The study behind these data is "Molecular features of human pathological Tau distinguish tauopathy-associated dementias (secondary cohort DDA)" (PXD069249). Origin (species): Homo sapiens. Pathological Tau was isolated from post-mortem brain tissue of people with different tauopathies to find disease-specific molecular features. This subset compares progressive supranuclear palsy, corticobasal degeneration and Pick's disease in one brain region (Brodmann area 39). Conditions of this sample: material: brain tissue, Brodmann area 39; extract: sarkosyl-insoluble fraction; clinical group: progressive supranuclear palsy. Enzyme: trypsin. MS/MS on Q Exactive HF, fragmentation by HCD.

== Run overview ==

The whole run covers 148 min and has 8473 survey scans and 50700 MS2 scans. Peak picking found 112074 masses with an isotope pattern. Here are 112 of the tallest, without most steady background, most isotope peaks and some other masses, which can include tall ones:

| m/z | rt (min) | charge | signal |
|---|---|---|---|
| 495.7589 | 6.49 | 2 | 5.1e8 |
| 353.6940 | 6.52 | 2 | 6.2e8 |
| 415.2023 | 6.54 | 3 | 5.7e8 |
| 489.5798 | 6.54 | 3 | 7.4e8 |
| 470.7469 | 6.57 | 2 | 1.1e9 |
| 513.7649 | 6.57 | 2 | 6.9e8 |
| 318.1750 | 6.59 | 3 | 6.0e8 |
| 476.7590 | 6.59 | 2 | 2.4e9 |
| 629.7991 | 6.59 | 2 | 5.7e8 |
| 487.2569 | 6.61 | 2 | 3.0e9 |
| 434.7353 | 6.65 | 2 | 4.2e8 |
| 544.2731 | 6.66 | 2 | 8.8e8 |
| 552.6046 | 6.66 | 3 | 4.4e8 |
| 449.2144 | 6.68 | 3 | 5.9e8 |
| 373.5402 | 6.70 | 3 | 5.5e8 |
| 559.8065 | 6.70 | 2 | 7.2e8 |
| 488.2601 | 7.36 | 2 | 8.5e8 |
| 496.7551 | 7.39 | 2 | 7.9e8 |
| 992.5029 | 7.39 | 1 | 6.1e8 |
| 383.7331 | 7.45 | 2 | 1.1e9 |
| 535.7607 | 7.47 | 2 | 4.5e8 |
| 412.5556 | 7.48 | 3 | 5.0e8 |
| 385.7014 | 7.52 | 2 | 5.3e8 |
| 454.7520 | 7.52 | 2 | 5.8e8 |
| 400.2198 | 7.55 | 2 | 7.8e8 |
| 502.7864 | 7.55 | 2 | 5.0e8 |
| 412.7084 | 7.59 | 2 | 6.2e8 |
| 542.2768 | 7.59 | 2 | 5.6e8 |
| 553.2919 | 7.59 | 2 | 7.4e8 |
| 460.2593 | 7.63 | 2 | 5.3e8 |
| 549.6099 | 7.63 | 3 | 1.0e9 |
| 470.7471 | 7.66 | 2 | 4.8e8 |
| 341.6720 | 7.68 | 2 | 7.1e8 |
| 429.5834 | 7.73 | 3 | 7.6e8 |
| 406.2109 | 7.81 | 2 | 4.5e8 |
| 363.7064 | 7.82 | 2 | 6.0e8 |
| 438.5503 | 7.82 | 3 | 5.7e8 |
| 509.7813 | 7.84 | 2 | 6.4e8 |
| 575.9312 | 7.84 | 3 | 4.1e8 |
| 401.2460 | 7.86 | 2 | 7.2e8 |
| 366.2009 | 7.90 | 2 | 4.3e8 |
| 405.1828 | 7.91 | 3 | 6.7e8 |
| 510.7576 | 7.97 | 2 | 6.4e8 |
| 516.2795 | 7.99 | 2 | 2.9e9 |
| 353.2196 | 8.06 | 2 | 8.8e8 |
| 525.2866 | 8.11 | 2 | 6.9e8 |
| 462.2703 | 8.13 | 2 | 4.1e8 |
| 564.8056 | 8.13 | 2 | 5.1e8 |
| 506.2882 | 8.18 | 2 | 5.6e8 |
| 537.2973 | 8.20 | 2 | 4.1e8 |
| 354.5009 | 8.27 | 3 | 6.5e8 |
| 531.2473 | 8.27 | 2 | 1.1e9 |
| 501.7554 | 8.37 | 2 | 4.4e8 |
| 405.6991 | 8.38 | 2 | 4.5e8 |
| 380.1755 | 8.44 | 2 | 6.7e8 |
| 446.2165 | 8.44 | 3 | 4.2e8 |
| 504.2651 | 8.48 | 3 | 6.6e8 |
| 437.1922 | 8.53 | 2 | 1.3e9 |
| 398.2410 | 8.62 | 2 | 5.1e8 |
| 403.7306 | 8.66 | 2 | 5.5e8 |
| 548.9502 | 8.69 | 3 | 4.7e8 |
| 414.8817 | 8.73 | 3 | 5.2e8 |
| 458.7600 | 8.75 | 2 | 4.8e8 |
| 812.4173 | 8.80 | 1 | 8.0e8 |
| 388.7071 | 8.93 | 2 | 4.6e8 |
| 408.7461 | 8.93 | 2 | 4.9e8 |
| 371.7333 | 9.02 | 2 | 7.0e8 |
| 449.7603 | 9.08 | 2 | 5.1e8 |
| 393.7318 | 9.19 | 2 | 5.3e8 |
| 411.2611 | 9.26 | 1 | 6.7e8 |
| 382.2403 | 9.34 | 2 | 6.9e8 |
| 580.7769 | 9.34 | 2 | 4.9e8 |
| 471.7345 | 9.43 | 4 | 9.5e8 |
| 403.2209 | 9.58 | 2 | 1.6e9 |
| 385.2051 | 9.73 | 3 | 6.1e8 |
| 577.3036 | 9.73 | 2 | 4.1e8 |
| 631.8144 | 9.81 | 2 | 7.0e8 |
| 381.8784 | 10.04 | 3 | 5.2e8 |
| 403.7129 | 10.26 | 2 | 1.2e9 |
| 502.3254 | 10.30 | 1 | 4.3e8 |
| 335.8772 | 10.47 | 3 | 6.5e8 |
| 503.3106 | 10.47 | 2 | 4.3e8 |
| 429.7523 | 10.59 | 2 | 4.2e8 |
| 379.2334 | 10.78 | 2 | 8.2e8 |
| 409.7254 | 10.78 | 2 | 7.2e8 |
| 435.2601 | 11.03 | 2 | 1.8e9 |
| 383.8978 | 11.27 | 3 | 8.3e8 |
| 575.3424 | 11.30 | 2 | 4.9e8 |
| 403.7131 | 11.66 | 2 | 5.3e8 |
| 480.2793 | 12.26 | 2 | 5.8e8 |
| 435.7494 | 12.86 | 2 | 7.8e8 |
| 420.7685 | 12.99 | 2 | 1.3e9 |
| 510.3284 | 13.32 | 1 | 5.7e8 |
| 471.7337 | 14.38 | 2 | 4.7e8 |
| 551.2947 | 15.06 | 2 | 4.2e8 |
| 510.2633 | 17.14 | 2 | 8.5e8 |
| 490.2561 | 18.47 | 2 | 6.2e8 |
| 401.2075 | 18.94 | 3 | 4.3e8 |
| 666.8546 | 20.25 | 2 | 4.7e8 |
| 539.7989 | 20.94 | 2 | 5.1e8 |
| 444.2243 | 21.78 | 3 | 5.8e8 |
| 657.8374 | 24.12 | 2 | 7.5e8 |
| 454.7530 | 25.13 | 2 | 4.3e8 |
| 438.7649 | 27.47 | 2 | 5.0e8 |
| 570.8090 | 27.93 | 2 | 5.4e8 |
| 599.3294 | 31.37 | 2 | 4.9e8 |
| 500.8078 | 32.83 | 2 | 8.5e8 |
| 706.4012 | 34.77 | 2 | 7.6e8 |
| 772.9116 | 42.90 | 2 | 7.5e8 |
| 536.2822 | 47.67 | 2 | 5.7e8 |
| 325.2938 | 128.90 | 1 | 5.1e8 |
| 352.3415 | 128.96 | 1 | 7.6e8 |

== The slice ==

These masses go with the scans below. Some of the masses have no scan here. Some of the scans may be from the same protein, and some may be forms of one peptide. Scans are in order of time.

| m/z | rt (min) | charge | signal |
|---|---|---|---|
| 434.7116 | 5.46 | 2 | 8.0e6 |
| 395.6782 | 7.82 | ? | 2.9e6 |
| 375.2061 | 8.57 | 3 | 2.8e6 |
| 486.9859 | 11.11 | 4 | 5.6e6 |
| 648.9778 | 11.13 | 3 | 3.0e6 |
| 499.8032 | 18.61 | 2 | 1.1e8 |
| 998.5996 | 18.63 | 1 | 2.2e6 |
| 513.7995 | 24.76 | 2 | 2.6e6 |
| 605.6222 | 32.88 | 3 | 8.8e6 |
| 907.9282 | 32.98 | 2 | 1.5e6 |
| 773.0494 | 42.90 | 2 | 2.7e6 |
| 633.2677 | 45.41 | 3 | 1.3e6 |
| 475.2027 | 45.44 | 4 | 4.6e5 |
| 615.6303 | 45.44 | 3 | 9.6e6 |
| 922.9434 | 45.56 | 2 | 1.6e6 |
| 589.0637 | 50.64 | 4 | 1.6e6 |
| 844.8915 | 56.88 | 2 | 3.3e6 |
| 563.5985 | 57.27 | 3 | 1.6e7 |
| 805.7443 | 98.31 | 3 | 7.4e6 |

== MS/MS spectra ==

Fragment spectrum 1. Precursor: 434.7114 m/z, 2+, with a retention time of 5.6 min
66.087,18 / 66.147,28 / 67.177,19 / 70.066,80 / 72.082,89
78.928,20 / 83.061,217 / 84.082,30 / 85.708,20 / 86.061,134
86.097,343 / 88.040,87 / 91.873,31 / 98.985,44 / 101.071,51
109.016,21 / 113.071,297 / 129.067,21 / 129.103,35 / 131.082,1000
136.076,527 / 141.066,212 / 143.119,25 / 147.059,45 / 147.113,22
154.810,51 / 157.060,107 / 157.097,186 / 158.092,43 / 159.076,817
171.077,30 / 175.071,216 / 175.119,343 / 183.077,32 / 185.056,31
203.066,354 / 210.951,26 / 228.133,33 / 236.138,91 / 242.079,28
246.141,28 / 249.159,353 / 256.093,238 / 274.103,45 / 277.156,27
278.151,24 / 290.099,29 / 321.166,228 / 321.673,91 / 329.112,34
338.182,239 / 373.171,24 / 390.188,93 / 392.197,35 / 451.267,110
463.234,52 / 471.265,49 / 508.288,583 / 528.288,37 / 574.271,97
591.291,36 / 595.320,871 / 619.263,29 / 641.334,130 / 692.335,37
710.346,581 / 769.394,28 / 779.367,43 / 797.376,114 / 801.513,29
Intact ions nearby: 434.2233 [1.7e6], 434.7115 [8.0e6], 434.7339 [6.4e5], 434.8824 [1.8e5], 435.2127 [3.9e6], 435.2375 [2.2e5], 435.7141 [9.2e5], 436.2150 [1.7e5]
Peak labels: {"175.119": "y1 +R", "338.182": "y2 +Y", "451.267": "y3 +L", "508.288": "y4 +G", "595.320": "y5 +S", "710.346": "y6 +D", "797.376": "y7 +S", "159.076": "b2 +AS", "274.103": "b3 +D", "158.092": "y1-NH3", "692.335": "y6-H2O", "779.367": "y7-H2O", "390.188": "y7-H2O^2", "141.066": "b2-H2O", "256.093": "b3-H2O", "131.082": "a2", "175.071": "SD-CO internal", "185.056": "SD-H2O internal", "203.066": "SD internal", "249.159": "LY-CO internal", "277.156": "LY internal", "290.099": "SDS internal", "373.171": "DSGL internal", "86.097": "L/I immonium", "88.040": "D immonium", "136.076": "Y immonium"}
Shortlist:
1) ASDSGLYR: 99%
Source protein: Neurocan core protein (NCAN, O14594)

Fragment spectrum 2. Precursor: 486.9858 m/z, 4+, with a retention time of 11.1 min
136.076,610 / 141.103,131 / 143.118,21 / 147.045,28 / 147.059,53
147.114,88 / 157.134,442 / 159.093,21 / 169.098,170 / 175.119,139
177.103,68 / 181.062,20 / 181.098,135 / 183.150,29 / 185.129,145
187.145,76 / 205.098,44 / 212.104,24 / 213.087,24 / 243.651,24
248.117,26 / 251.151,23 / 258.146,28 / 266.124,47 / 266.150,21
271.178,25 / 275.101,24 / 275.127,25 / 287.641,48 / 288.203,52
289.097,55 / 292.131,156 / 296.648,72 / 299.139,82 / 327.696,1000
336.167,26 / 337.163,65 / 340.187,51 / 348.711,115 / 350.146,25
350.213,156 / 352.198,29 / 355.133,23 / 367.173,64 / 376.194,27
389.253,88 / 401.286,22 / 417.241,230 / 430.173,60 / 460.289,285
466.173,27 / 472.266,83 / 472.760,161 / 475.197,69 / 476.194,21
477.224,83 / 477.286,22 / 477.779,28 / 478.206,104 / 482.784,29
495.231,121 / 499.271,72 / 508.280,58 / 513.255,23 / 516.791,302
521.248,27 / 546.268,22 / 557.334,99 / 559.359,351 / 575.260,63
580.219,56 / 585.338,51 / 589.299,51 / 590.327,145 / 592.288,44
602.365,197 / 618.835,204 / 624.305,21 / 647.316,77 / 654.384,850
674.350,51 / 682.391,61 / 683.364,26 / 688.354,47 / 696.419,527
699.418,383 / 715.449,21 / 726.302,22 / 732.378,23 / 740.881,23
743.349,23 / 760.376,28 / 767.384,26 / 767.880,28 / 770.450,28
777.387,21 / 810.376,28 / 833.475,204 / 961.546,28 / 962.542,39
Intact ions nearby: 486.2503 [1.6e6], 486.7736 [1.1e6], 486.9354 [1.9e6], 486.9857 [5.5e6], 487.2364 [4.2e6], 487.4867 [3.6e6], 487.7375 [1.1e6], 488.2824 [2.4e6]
Peak labels: {"175.119": "y1 +R", "288.203": "y2 +I", "389.253": "y3 +T", "460.289": "y4 +A", "559.359": "y5 +V", "696.419": "y6 +H", "348.711": "y6^2", "833.475": "y7 +H", "417.241": "y7^2", "961.546": "y8 +Q", "516.791": "y9^2 +A", "590.327": "y10^2 +F", "618.835": "y11^2 +G", "683.364": "y12^2 +E", "292.131": "b2 +YQ", "466.173": "b3 +C(+71.04)", "580.219": "b4 +N", "271.178": "y2-NH3", "472.266": "y8-H2O^2", "472.760": "y8-NH3^2", "508.280": "y9-NH3^2", "674.350": "y12-H2O^2", "275.101": "b2-NH3", "337.163": "AQH internal", "136.076": "Y immonium"}
Shortlist:
1) YQC(+71.04)NEGFAQHHVATIR: 99%
Source protein: Neurocan core protein (NCAN, O14594)
Probably co-isolated: QTHQPPAPNSLIR (3+, m/z 486.93): b3 367.173, y3 401.286, b4 495.231, b5 592.288, y5 602.365, y6 699.418, b7 760.376, y7 770.450

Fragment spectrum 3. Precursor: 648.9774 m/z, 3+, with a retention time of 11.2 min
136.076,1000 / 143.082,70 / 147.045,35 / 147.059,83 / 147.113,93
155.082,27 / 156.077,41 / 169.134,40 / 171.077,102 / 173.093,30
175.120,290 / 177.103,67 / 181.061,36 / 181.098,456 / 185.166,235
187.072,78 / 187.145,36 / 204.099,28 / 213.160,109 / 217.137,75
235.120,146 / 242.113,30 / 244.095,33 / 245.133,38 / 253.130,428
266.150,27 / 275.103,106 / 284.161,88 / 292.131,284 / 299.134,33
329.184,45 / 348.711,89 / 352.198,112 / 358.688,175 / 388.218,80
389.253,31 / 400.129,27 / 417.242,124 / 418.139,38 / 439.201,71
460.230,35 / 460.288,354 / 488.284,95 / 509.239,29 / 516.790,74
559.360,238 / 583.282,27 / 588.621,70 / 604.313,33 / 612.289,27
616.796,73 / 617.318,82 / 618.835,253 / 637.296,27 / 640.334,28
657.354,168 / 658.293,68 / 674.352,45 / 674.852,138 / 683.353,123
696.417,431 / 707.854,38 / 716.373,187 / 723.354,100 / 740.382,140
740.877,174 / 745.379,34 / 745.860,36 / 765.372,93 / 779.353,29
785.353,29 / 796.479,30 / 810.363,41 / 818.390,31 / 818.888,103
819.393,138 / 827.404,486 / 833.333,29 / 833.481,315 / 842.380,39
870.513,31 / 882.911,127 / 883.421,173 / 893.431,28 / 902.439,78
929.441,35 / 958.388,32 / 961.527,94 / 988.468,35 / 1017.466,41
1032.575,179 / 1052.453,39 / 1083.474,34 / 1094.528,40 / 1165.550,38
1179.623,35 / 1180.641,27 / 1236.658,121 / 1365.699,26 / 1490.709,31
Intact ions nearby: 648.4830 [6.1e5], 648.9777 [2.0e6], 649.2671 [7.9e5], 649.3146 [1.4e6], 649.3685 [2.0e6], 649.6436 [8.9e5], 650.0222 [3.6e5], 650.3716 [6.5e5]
Same neutral mass as scan 2, at another charge and at about the same time. Shared peaks include that scan's y6, y6^2, y7, y7^2, y8, y9^2, y11^2 and y12^2.
Peak labels: {"175.120": "y1 +R", "389.253": "y3 +TI", "460.288": "y4 +A", "559.360": "y5 +V", "696.417": "y6 +H", "348.711": "y6^2", "833.481": "y7 +H", "417.242": "y7^2", "961.527": "y8 +Q", "1032.575": "y9 +A", "516.790": "y9^2", "1179.623": "y10 +F", "1236.658": "y11 +G", "618.835": "y11^2", "1365.699": "y12 +E", "683.353": "y12^2", "740.382": "y13^2 +N", "827.404": "y14^2 +C(+71.04)", "292.131": "b2 +YQ", "674.352": "y12-H2O^2", "674.852": "y12-NH3^2", "818.390": "y14-H2O^2", "818.888": "y14-NH3^2", "882.911": "y15-NH3^2", "275.103": "b2-NH3", "155.082": "AT-H2O internal", "173.093": "AT internal", "187.072": "EG internal", "244.095": "NE internal", "400.129": "C(+71.04)NE-H2O internal", "418.139": "C(+71.04)NE internal", "136.076": "Y immonium", "740.877": "y13^2 M+1", "819.393": "y14-NH3^2 M+1", "883.421": "y15-NH3^2 M+1"}
Shortlist:
1) YQC(+71.04)NEGFAQHHVATIR: 99%
Source protein: Neurocan core protein (NCAN, O14594)

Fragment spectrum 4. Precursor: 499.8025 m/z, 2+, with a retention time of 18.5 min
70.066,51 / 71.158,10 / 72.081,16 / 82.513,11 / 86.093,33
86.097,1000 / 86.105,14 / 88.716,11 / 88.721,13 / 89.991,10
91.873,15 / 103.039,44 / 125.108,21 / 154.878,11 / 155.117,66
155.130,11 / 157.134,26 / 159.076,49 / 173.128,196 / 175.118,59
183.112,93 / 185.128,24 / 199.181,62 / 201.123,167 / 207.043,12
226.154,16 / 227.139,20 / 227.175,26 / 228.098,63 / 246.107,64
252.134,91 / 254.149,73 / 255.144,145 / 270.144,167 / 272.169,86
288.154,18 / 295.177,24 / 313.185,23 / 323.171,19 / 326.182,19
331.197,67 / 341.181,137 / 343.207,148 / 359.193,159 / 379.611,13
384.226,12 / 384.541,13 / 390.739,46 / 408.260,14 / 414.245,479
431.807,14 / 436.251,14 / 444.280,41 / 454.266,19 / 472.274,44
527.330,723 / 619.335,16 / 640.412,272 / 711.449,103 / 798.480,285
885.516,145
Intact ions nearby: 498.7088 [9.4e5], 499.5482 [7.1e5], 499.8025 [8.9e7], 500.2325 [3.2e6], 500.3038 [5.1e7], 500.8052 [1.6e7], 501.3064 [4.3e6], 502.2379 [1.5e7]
Peak labels: {"175.118": "y1 +R", "272.169": "y2 +P", "343.207": "y3 +A", "414.245": "y4 +A", "527.330": "y5 +I", "640.412": "y6 +I", "711.449": "y7 +A", "798.480": "y8 +S", "885.516": "y9 +S", "201.123": "b2 +LS", "288.154": "b3 +S", "359.193": "b4 +A", "472.274": "b5 +I", "255.144": "y2-NH3", "326.182": "y3-NH3", "390.739": "y8-H2O^2", "183.112": "b2-H2O", "270.144": "b3-H2O", "341.181": "b4-H2O", "454.266": "b5-H2O", "173.128": "a2", "331.197": "a4", "444.280": "a5", "157.134": "AI-CO internal", "159.076": "SA internal", "185.128": "AI internal", "199.181": "II-CO internal", "227.175": "II internal", "228.098": "SSA-H2O internal", "246.107": "SSA internal", "70.066": "P immonium", "86.097": "L/I immonium"}
Shortlist:
1) LSSAIIAAPR: 99%
Source protein: Neurocan core protein (NCAN, O14594)

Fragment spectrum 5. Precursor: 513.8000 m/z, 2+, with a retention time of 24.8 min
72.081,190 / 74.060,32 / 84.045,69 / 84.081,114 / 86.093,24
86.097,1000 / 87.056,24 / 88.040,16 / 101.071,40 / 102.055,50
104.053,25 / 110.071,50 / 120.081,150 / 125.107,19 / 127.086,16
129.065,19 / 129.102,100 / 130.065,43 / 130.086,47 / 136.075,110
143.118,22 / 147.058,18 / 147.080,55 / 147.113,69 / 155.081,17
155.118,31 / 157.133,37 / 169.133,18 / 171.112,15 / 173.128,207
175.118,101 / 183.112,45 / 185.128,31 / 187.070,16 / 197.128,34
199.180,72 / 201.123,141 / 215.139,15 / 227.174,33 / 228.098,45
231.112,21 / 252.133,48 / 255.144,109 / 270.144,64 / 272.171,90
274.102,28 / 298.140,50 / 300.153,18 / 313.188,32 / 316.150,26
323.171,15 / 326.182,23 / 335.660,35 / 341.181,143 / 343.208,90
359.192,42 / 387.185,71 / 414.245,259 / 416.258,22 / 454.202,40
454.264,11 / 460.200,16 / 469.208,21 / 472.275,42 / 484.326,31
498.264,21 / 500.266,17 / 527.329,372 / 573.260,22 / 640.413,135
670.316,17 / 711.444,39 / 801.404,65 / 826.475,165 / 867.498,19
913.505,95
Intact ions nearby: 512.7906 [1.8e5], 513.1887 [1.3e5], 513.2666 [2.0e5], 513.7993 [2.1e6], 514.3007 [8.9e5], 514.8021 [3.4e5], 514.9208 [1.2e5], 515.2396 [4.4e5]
Against scan 4, the neutral mass is about 27.99 Da heavier. Shared peaks include scan 4's b2, y1, y2, y3, y4, y5, y6 and y7. Shifted by that mass: scan 4's b3 to 316.150, b4 to 387.185, b5 to 500.266, y8 to 826.475, y9 to 913.505.
Peak labels: {"175.118": "y1 +R", "272.171": "y2 +P", "343.208": "y3 +A", "414.245": "y4 +A", "527.329": "y5 +I", "640.413": "y6 +I", "711.444": "y7 +A", "826.475": "y8 +S(+27.99)", "913.505": "y9 +S", "201.123": "b2 +LS", "316.150": "b3 +S(+27.99)", "387.185": "b4 +A", "500.266": "b5 +I", "255.144": "y2-NH3", "326.182": "y3-NH3", "183.112": "b2-H2O", "298.140": "b3-H2O", "173.128": "a2", "359.192": "a4", "472.275": "a5", "157.133": "AI-CO internal", "185.128": "AI internal", "187.070": "S(+27.99)A internal", "199.180": "II-CO internal", "227.174": "II internal", "274.102": "SS(+27.99)A internal", "300.153": "S(+27.99)AI internal", "86.097": "L/I immonium"}
Shortlist:
1) LSS(+27.99)AIIAAPR: 90%
Source protein: Neurocan core protein (NCAN, O14594)

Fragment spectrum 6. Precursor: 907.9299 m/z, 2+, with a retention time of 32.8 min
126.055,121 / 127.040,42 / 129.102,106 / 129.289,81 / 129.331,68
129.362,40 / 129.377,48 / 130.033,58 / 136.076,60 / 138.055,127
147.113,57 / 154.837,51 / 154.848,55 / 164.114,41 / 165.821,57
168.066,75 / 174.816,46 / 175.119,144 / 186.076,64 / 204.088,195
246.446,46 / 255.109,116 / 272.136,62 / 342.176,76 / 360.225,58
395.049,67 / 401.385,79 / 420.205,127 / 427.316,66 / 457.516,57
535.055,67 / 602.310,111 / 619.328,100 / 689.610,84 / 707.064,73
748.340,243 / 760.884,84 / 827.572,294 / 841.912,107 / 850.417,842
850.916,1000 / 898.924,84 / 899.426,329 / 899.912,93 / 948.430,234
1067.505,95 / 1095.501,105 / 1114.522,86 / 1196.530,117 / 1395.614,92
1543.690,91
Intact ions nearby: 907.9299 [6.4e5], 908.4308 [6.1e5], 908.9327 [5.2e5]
Peak labels: {"175.119": "y1 +R", "420.205": "y3 +AC(+71.04)", "748.340": "y6 +AQE", "948.430": "y8 +AE", "1095.501": "y9 +F", "1196.530": "y10 +T", "850.417": "y14^2", "272.136": "b2 +DR", "619.328": "b5 +YAL", "1067.505": "b9", "841.912": "y14-NH3^2", "255.109": "b2-NH3", "898.924": "parent-H2O^2", "899.426": "parent-NH3^2", "136.076": "Y immonium", "850.916": "y14^2 M+1"}
Shortlist:
1) DRYALTFAEAQEAC(+71.04)R: 99%
Source protein: Neurocan core protein (NCAN, O14594)

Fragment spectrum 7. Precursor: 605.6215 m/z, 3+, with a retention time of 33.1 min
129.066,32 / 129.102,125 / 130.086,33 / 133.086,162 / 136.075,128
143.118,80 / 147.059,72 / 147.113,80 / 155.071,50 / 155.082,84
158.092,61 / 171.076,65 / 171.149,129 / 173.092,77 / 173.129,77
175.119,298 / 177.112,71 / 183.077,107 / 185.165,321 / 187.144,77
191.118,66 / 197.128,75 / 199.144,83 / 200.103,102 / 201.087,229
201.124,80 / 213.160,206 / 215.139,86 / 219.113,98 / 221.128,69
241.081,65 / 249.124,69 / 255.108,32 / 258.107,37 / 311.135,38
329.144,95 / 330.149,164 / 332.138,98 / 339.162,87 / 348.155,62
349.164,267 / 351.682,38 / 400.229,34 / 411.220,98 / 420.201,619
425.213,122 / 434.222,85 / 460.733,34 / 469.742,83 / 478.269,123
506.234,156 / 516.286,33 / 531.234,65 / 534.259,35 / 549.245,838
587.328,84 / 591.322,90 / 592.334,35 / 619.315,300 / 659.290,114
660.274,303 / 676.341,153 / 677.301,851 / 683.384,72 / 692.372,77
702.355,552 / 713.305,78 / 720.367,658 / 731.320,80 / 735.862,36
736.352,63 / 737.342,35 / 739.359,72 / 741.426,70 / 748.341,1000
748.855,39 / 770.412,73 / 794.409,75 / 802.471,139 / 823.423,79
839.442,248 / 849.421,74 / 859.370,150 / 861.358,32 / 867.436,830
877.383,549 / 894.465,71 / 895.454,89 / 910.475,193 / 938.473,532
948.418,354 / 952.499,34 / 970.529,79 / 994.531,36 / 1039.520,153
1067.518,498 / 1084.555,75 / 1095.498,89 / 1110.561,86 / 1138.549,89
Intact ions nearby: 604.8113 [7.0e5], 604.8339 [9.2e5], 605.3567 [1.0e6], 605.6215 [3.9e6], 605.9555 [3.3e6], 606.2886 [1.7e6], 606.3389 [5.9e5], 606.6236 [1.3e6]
Same neutral mass as scan 6, at another charge and at about the same time. Shared peaks include that scan's b5, b9, y1, y3, y6, y8 and y9.
Peak labels: {"175.119": "y1 +R", "349.164": "y2 +C(+71.04)", "420.201": "y3 +A", "549.245": "y4 +E", "677.301": "y5 +Q", "748.341": "y6 +A", "877.383": "y7 +E", "948.418": "y8 +A", "1095.498": "y9 +F", "506.234": "b4", "619.315": "b5 +L", "720.367": "b6 +T", "867.436": "b7 +F", "434.222": "b7^2", "938.473": "b8 +A", "469.742": "b8^2", "1067.518": "b9 +E", "534.259": "b9^2", "1138.549": "b10 +A", "158.092": "y1-NH3", "332.138": "y2-NH3", "531.234": "y4-H2O", "659.290": "y5-H2O", "660.274": "y5-NH3", "330.149": "y5-H2O^2", "731.320": "y6-NH3", "859.370": "y7-H2O", "255.108": "b2-NH3", "702.355": "b6-H2O", "351.682": "b6-H2O^2", "849.421": "b7-H2O", "425.213": "b7-H2O^2", "460.733": "b8-H2O^2", "591.322": "a5", "692.372": "a6", "839.442": "a7", "910.475": "a8", "1039.520": "a9", "1110.561": "a10", "173.092": "AE-CO internal", "183.077": "AE-H2O internal", "187.144": "LT-CO internal", "191.118": "FA-CO internal", "197.128": "LT-H2O internal", "200.103": "AQ internal", "201.087": "AE internal", "215.139": "LT internal", "219.113": "FA internal", "221.128": "TF-CO internal", "249.124": "TF internal", "258.107": "QE internal", "311.135": "EAQ-H2O internal", "329.144": "EAQ internal", "348.155": "FAE internal", "136.075": "Y immonium"}
Shortlist:
1) DRYALTFAEAQEAC(+71.04)R: 99%
Source protein: Neurocan core protein (NCAN, O14594)

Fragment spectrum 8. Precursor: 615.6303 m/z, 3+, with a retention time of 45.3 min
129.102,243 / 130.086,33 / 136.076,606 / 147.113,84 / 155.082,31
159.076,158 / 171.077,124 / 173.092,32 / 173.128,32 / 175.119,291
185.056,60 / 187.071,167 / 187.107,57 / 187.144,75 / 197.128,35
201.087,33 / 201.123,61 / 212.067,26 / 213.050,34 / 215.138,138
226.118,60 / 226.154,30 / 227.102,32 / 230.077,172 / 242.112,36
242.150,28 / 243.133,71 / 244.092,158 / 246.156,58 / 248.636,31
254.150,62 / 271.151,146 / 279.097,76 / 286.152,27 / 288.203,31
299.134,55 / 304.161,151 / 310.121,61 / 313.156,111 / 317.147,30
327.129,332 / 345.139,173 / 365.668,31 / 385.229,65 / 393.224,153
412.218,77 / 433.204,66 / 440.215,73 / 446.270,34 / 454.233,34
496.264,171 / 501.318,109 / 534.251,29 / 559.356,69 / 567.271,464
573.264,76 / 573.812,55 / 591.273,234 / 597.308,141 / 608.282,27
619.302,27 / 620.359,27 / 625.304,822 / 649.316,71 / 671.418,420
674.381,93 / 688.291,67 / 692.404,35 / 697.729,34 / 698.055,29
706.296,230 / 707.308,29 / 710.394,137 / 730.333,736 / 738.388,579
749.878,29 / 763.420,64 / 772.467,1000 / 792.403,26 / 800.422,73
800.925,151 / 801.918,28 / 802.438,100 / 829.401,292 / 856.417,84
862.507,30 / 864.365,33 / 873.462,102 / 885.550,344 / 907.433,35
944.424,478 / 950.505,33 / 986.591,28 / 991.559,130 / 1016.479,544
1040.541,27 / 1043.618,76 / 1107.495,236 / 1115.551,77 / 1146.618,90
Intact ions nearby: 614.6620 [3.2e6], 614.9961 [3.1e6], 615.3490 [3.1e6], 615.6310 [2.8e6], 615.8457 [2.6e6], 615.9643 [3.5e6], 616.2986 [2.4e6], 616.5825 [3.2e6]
Peak labels: {"175.119": "y1 +R", "246.156": "y2 +A", "393.224": "y3 +F", "567.271": "y4 +C(+71.04)", "730.333": "y5 +Y", "365.668": "y5^2", "829.401": "y6 +V", "944.424": "y7 +D", "1107.495": "y8 +Y", "271.151": "b2 +RN", "496.264": "b4 +PQ", "248.636": "b4^2", "625.304": "b5 +E", "313.156": "b5^2", "738.388": "b6 +L", "1016.479": "b8 +YD", "1115.551": "b9 +V", "608.282": "b5-NH3", "597.308": "a5", "710.394": "a6", "226.118": "PQ internal", "279.097": "YD internal", "534.251": "QELY internal", "136.076": "Y immonium"}
Shortlist:
1) RNPQELYDVYC(+71.04)FAR: 99%
Source protein: Neurocan core protein (NCAN, O14594)
Probably co-isolated: LEVERDNLAQDLATVR (3+, m/z 614.66): b2 243.133, y4 446.270, y5 559.356, y6 674.381, y7 802.438, b7 856.417, b9 1040.541

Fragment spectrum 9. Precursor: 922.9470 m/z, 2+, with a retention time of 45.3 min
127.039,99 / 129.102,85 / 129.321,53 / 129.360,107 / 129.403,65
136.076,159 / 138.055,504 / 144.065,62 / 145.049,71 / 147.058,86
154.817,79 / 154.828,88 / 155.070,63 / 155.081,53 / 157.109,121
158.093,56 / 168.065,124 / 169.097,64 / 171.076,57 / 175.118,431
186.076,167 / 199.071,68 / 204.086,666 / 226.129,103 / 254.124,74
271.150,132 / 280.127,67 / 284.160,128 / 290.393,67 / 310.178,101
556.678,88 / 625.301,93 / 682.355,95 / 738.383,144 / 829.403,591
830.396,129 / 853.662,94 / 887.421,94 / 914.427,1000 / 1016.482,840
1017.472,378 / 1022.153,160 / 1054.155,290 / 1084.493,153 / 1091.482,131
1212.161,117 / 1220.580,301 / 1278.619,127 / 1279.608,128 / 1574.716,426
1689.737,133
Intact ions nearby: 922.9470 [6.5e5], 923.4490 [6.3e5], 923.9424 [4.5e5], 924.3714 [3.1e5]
The same neutral mass as scan 8, at another charge and at about the same time. Shared peaks include that scan's b2, b5, b6, b8, y1 and y6.
Peak labels: {"175.118": "y1 +R", "829.403": "y6", "1220.580": "y9 +LYD", "1574.716": "y12 +PQE", "271.150": "b2 +RN", "625.301": "b5 +PQE", "738.383": "b6 +L", "1016.482": "b8 +YD", "1278.619": "b10 +VY", "157.109": "y1-H2O", "158.093": "y1-NH3", "254.124": "b2-NH3", "914.427": "parent-NH3^2", "136.076": "Y immonium"}
Shortlist:
1) RNPQELYDVYC(+71.04)FAR: 90%
Source protein: Neurocan core protein (NCAN, O14594)

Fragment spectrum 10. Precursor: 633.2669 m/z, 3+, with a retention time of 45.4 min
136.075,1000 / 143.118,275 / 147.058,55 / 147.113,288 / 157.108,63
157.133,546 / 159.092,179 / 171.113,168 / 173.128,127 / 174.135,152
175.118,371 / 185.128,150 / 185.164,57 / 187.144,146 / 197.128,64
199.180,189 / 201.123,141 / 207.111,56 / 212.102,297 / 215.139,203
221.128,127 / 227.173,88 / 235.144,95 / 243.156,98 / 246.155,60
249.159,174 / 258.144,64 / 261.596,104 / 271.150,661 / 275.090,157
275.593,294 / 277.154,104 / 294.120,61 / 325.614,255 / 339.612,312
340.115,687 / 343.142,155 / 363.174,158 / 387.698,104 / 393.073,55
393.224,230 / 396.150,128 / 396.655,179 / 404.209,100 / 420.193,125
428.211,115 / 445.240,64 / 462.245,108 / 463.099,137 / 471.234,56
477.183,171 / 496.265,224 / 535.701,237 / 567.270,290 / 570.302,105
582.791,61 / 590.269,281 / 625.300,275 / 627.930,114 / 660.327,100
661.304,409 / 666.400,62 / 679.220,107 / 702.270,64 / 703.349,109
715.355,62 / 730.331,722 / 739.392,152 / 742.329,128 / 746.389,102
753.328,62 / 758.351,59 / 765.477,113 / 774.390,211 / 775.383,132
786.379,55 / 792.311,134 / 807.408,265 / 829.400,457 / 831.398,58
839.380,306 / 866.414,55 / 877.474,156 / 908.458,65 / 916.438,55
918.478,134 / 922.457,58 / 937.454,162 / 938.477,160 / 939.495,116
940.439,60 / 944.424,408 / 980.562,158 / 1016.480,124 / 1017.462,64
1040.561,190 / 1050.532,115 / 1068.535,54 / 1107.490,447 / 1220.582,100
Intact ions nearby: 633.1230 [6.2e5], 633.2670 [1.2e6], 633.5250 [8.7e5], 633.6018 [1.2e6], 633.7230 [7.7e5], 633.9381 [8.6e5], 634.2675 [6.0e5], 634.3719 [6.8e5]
Relative to scan 9, the neutral mass is about 52.90 Da heavier. The peaks in common include that scan's b2, y1, y6 and y9.
Peak labels: {"175.118": "y1 +R", "246.155": "y2 +A", "393.224": "y3 +F", "567.270": "y4 +C(+71.04)", "730.331": "y5 +Y", "829.400": "y6 +V", "944.424": "y7 +D", "1107.490": "y8 +Y", "1220.582": "y9 +L", "271.150": "b2 +RN", "496.265": "b4 +PQ", "339.612": "b5^2 +E(+52.91)", "396.150": "b6^2 +L", "157.108": "y1-H2O", "243.156": "a2", "136.075": "Y immonium"}
Shortlist:
1) RNPQELYDVYC(+71.04)FAR, carrying an iron(III) ion in place of three protons (+52.911 Da) at an undetermined site: 90%
Source protein: Neurocan core protein (NCAN, O14594)

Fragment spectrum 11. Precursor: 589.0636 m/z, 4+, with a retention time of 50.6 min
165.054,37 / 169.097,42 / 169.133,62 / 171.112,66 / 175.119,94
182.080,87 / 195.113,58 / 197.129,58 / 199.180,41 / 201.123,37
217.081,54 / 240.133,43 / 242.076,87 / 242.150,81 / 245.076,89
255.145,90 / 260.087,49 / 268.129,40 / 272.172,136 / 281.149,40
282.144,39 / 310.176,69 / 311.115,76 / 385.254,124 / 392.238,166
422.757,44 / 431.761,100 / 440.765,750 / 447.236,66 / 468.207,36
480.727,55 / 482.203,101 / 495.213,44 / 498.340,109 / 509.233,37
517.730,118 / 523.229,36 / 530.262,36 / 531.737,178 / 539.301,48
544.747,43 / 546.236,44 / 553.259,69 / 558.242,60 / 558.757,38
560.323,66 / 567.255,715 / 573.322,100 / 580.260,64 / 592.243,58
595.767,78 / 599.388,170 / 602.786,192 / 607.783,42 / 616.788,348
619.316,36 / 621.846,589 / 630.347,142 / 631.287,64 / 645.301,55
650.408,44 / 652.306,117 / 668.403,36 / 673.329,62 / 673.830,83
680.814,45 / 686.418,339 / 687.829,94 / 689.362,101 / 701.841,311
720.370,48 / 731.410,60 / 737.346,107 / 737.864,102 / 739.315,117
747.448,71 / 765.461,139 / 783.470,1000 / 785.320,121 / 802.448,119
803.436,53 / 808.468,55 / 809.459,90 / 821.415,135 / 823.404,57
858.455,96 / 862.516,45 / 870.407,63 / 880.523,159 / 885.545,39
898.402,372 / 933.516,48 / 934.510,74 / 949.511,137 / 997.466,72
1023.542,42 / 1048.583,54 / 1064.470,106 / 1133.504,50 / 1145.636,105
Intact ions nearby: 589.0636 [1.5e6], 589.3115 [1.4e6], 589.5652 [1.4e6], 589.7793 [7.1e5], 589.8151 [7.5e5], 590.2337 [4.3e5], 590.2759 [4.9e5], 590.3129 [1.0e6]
Peak labels: {"175.119": "y1 +R", "272.172": "y2 +P", "385.254": "y3 +L", "498.340": "y4 +I", "599.388": "y5 +T", "686.418": "y6 +S", "783.470": "y7 +P", "392.238": "y7^2", "880.523": "y8 +P", "440.765": "y8^2", "255.145": "y2-NH3", "668.403": "y6-H2O", "765.461": "y7-H2O", "862.516": "y8-H2O", "431.761": "y8-H2O^2", "282.144": "PPS internal"}
Shortlist:
1) M(+15.99)HKEEHEVAVLGPPPSTILPR: 90%
Source protein: Interferon-induced transmembrane protein 1 (IFITM1, P13164)

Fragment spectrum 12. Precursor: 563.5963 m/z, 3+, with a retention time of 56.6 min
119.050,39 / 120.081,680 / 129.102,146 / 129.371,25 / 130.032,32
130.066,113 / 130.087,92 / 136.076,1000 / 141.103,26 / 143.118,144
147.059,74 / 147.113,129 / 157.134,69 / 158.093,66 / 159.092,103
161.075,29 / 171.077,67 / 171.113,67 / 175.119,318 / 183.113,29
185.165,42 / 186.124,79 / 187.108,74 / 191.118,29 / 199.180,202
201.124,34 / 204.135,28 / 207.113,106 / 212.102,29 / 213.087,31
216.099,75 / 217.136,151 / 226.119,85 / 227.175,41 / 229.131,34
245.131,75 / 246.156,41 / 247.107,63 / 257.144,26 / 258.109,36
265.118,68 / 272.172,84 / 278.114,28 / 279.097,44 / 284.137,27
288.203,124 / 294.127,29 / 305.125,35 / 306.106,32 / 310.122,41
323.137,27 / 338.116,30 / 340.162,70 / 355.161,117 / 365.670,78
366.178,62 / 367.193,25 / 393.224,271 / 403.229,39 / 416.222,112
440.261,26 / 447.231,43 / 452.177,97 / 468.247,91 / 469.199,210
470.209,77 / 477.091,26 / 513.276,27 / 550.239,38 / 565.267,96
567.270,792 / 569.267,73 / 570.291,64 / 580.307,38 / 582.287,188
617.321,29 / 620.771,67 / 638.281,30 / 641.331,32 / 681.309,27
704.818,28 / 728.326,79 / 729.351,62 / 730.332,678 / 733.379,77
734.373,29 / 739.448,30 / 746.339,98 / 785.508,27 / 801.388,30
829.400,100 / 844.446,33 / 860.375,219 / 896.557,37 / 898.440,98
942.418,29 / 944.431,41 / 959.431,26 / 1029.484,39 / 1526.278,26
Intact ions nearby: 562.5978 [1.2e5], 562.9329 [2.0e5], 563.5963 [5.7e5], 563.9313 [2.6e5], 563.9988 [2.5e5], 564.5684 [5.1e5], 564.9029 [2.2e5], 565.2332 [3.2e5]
Relative to scan 8, this peptide measures about 156.10 Da lighter. Shared peaks include scan 8's y1, y2, y3, y4, y5, y5^2, y6 and y7. Moved by the same mass: that scan's b4 to 340.162 (b3 here), b5 to 469.199 (b4 here), b6 to 582.287 (b5 here), b8 to 860.375 (b7 here).
Peak labels: {"175.119": "y1 +R", "246.156": "y2 +A", "393.224": "y3 +F", "567.270": "y4 +C(+71.04)", "284.137": "y4^2", "730.332": "y5 +Y", "365.670": "y5^2", "829.400": "y6 +V", "944.431": "y7 +D", "212.102": "b2 +NP", "340.162": "b3 +Q", "469.199": "b4 +E", "582.287": "b5 +L", "860.375": "b7 +YD", "158.093": "y1-NH3", "229.131": "y2-NH3", "550.239": "y4-NH3", "323.137": "b3-NH3", "452.177": "b4-NH3", "565.267": "b5-NH3", "728.326": "b6-NH3", "942.418": "b8-NH3", "226.119": "PQ internal", "258.109": "QE internal", "279.097": "YD internal", "310.122": "YC(+71.04)-CO internal", "338.116": "YC(+71.04) internal", "355.161": "PQE internal", "468.247": "PQEL internal", "746.339": "PQELYD internal", "120.081": "F immonium", "136.076": "Y immonium"}
Shortlist:
1) NPQELYDVYC(+71.04)FAR: 99%
Source protein: Neurocan core protein (NCAN, O14594)

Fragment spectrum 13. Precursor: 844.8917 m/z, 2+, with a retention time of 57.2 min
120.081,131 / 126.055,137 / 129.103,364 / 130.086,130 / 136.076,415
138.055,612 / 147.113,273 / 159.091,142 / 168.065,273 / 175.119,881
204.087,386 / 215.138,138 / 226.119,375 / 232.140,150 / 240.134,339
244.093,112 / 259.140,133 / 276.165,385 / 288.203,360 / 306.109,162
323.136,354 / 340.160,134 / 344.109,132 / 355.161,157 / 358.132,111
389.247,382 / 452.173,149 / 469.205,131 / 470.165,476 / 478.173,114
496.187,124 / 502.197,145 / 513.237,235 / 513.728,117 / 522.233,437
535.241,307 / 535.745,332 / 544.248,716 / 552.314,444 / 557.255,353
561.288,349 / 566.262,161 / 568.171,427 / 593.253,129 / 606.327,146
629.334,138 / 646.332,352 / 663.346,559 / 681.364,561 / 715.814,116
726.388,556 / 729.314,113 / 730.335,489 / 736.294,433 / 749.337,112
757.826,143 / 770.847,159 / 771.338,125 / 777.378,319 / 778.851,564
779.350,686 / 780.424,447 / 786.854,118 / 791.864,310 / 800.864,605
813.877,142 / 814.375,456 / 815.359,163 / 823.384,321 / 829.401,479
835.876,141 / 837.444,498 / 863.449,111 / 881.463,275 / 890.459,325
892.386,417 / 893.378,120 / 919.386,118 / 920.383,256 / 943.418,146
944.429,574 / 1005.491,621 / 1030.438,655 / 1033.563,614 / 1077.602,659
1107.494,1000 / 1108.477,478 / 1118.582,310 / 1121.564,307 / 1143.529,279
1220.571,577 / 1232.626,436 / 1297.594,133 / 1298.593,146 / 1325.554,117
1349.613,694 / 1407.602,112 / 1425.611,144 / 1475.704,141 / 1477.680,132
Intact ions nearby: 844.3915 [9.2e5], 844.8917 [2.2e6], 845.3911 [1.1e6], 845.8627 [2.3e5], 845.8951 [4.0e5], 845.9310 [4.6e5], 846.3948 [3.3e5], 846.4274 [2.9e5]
Same neutral mass as scan 12, at another charge. Shared peaks include scan 12's b3, b4, y1, y5, y6 and y7.
Peak labels: {"175.119": "y1 +R", "730.335": "y5", "829.401": "y6 +V", "944.429": "y7 +D", "1107.494": "y8 +Y", "1220.571": "y9 +L", "1349.613": "y10 +E", "1477.680": "y11 +Q", "340.160": "b3 +NPQ", "469.205": "b4 +E", "779.350": "y12-NH3^2", "323.136": "b3-NH3", "452.173": "b4-NH3", "1425.611": "b11-H2O", "835.876": "parent-H2O^2", "355.161": "PQE internal", "120.081": "F immonium", "136.076": "Y immonium"}
Shortlist:
1) NPQELYDVYC(+71.04)FAR: 99%
Source protein: Neurocan core protein (NCAN, O14594)

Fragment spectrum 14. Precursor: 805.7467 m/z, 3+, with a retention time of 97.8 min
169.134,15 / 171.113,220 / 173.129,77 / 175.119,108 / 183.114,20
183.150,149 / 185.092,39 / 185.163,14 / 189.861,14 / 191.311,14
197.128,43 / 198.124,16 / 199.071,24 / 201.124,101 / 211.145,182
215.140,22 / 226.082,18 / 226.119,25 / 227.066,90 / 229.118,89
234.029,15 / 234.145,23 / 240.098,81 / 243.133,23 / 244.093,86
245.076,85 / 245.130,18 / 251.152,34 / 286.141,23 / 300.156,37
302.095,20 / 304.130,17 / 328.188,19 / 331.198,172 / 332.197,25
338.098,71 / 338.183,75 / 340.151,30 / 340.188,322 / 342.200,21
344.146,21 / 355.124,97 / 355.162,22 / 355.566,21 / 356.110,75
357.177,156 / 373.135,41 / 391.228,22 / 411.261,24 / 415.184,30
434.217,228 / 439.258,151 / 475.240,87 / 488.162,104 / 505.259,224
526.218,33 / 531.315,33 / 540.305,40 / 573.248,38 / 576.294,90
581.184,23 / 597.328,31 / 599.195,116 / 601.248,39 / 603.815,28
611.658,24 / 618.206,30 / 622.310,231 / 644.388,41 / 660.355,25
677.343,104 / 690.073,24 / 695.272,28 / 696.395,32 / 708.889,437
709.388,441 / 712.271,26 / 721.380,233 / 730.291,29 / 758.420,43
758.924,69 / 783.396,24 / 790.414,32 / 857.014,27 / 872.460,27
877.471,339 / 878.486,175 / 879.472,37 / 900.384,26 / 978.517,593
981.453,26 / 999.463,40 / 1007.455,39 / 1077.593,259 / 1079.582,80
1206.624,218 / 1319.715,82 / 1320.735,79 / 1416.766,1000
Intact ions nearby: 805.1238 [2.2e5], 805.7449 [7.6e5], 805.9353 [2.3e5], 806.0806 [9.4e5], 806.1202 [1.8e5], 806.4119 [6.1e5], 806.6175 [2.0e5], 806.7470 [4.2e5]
Peak labels: {"175.119": "y1 +R", "338.183": "y2 +Y", "475.240": "y3 +H", "622.310": "y4 +F", "721.380": "y5 +V", "877.471": "y7 +GV", "978.517": "y8 +T", "1077.593": "y9 +V", "1206.624": "y10 +E", "603.815": "y10^2", "1319.715": "y11 +L", "660.355": "y11^2", "1416.766": "y12 +P", "708.889": "y12^2", "758.420": "y13^2 +V", "171.113": "b2 +GI", "300.156": "b3 +E", "415.184": "b4 +D", "900.384": "b8", "999.463": "b9 +V", "526.218": "b5-H2O", "981.453": "b9-H2O", "169.134": "VP-CO internal", "173.129": "VT-CO internal", "183.114": "VT-H2O internal", "183.150": "PL-CO internal", "197.128": "VP internal", "201.124": "VT internal", "211.145": "PL internal", "215.140": "IE-CO internal", "227.066": "ED-H2O internal", "229.118": "DL internal", "243.133": "IE internal", "244.093": "QD internal", "245.076": "ED internal", "328.188": "DLV internal", "340.188": "PLE internal", "342.200": "LEV internal", "355.124": "DEQ-H2O internal", "357.177": "QDL internal", "373.135": "DEQ internal", "439.258": "VPLE internal", "488.162": "DEQD internal", "540.305": "PLEVT internal", "597.328": "PLEVTG internal", "709.388": "y12^2 M+1", "758.924": "y13^2 M+1"}
Shortlist:
1) GIEDEQDLVPLEVTGVVFHYR: 99%
Source protein: Neurocan core protein (NCAN, O14594)

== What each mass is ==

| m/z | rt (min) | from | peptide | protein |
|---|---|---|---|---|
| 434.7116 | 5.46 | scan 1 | ASDSGLYR | NCAN |
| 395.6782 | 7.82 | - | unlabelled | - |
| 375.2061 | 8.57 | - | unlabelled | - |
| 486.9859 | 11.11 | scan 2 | YQC(+71.04)NEGFAQHHVATIR | NCAN |
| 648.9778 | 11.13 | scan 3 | YQC(+71.04)NEGFAQHHVATIR | NCAN |
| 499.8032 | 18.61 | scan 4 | LSSAIIAAPR | NCAN |
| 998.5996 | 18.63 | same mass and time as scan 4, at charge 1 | LSSAIIAAPR | NCAN |
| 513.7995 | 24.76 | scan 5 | LSS(+27.99)AIIAAPR | NCAN |
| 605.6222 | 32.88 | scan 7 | DRYALTFAEAQEAC(+71.04)R | NCAN |
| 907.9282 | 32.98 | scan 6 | DRYALTFAEAQEAC(+71.04)R | NCAN |
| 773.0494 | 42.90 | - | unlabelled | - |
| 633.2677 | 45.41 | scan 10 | RNPQELYDVYC(+71.04)FAR with an iron(III) ion in place of three protons (+52.911 Da); the site is not settled | NCAN |
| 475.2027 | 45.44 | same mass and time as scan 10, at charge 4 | RNPQELYDVYC(+71.04)FAR with an iron(III) ion in place of three protons (+52.911 Da) (unlocalised) | NCAN |
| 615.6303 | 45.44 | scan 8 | RNPQELYDVYC(+71.04)FAR | NCAN |
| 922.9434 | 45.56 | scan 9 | RNPQELYDVYC(+71.04)FAR | NCAN |
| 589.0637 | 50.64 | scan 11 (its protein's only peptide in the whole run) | M(+15.99)HKEEHEVAVLGPPPSTILPR | IFITM1 (rests on one peptide) |
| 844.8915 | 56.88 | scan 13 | NPQELYDVYC(+71.04)FAR | NCAN |
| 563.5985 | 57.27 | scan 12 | NPQELYDVYC(+71.04)FAR | NCAN |
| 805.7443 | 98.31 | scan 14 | GIEDEQDLVPLEVTGVVFHYR | NCAN |

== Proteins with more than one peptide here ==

- Scans 1, 2, 3, 4, 5, 6, 7, 8, 9, 10, 12, 13 and 14: 7 peptides of Neurocan core protein (NCAN, O14594). These scans cover residues 132-139, 145-165, 169-193, 243-256 and 1242-1257 of its 1321 residues.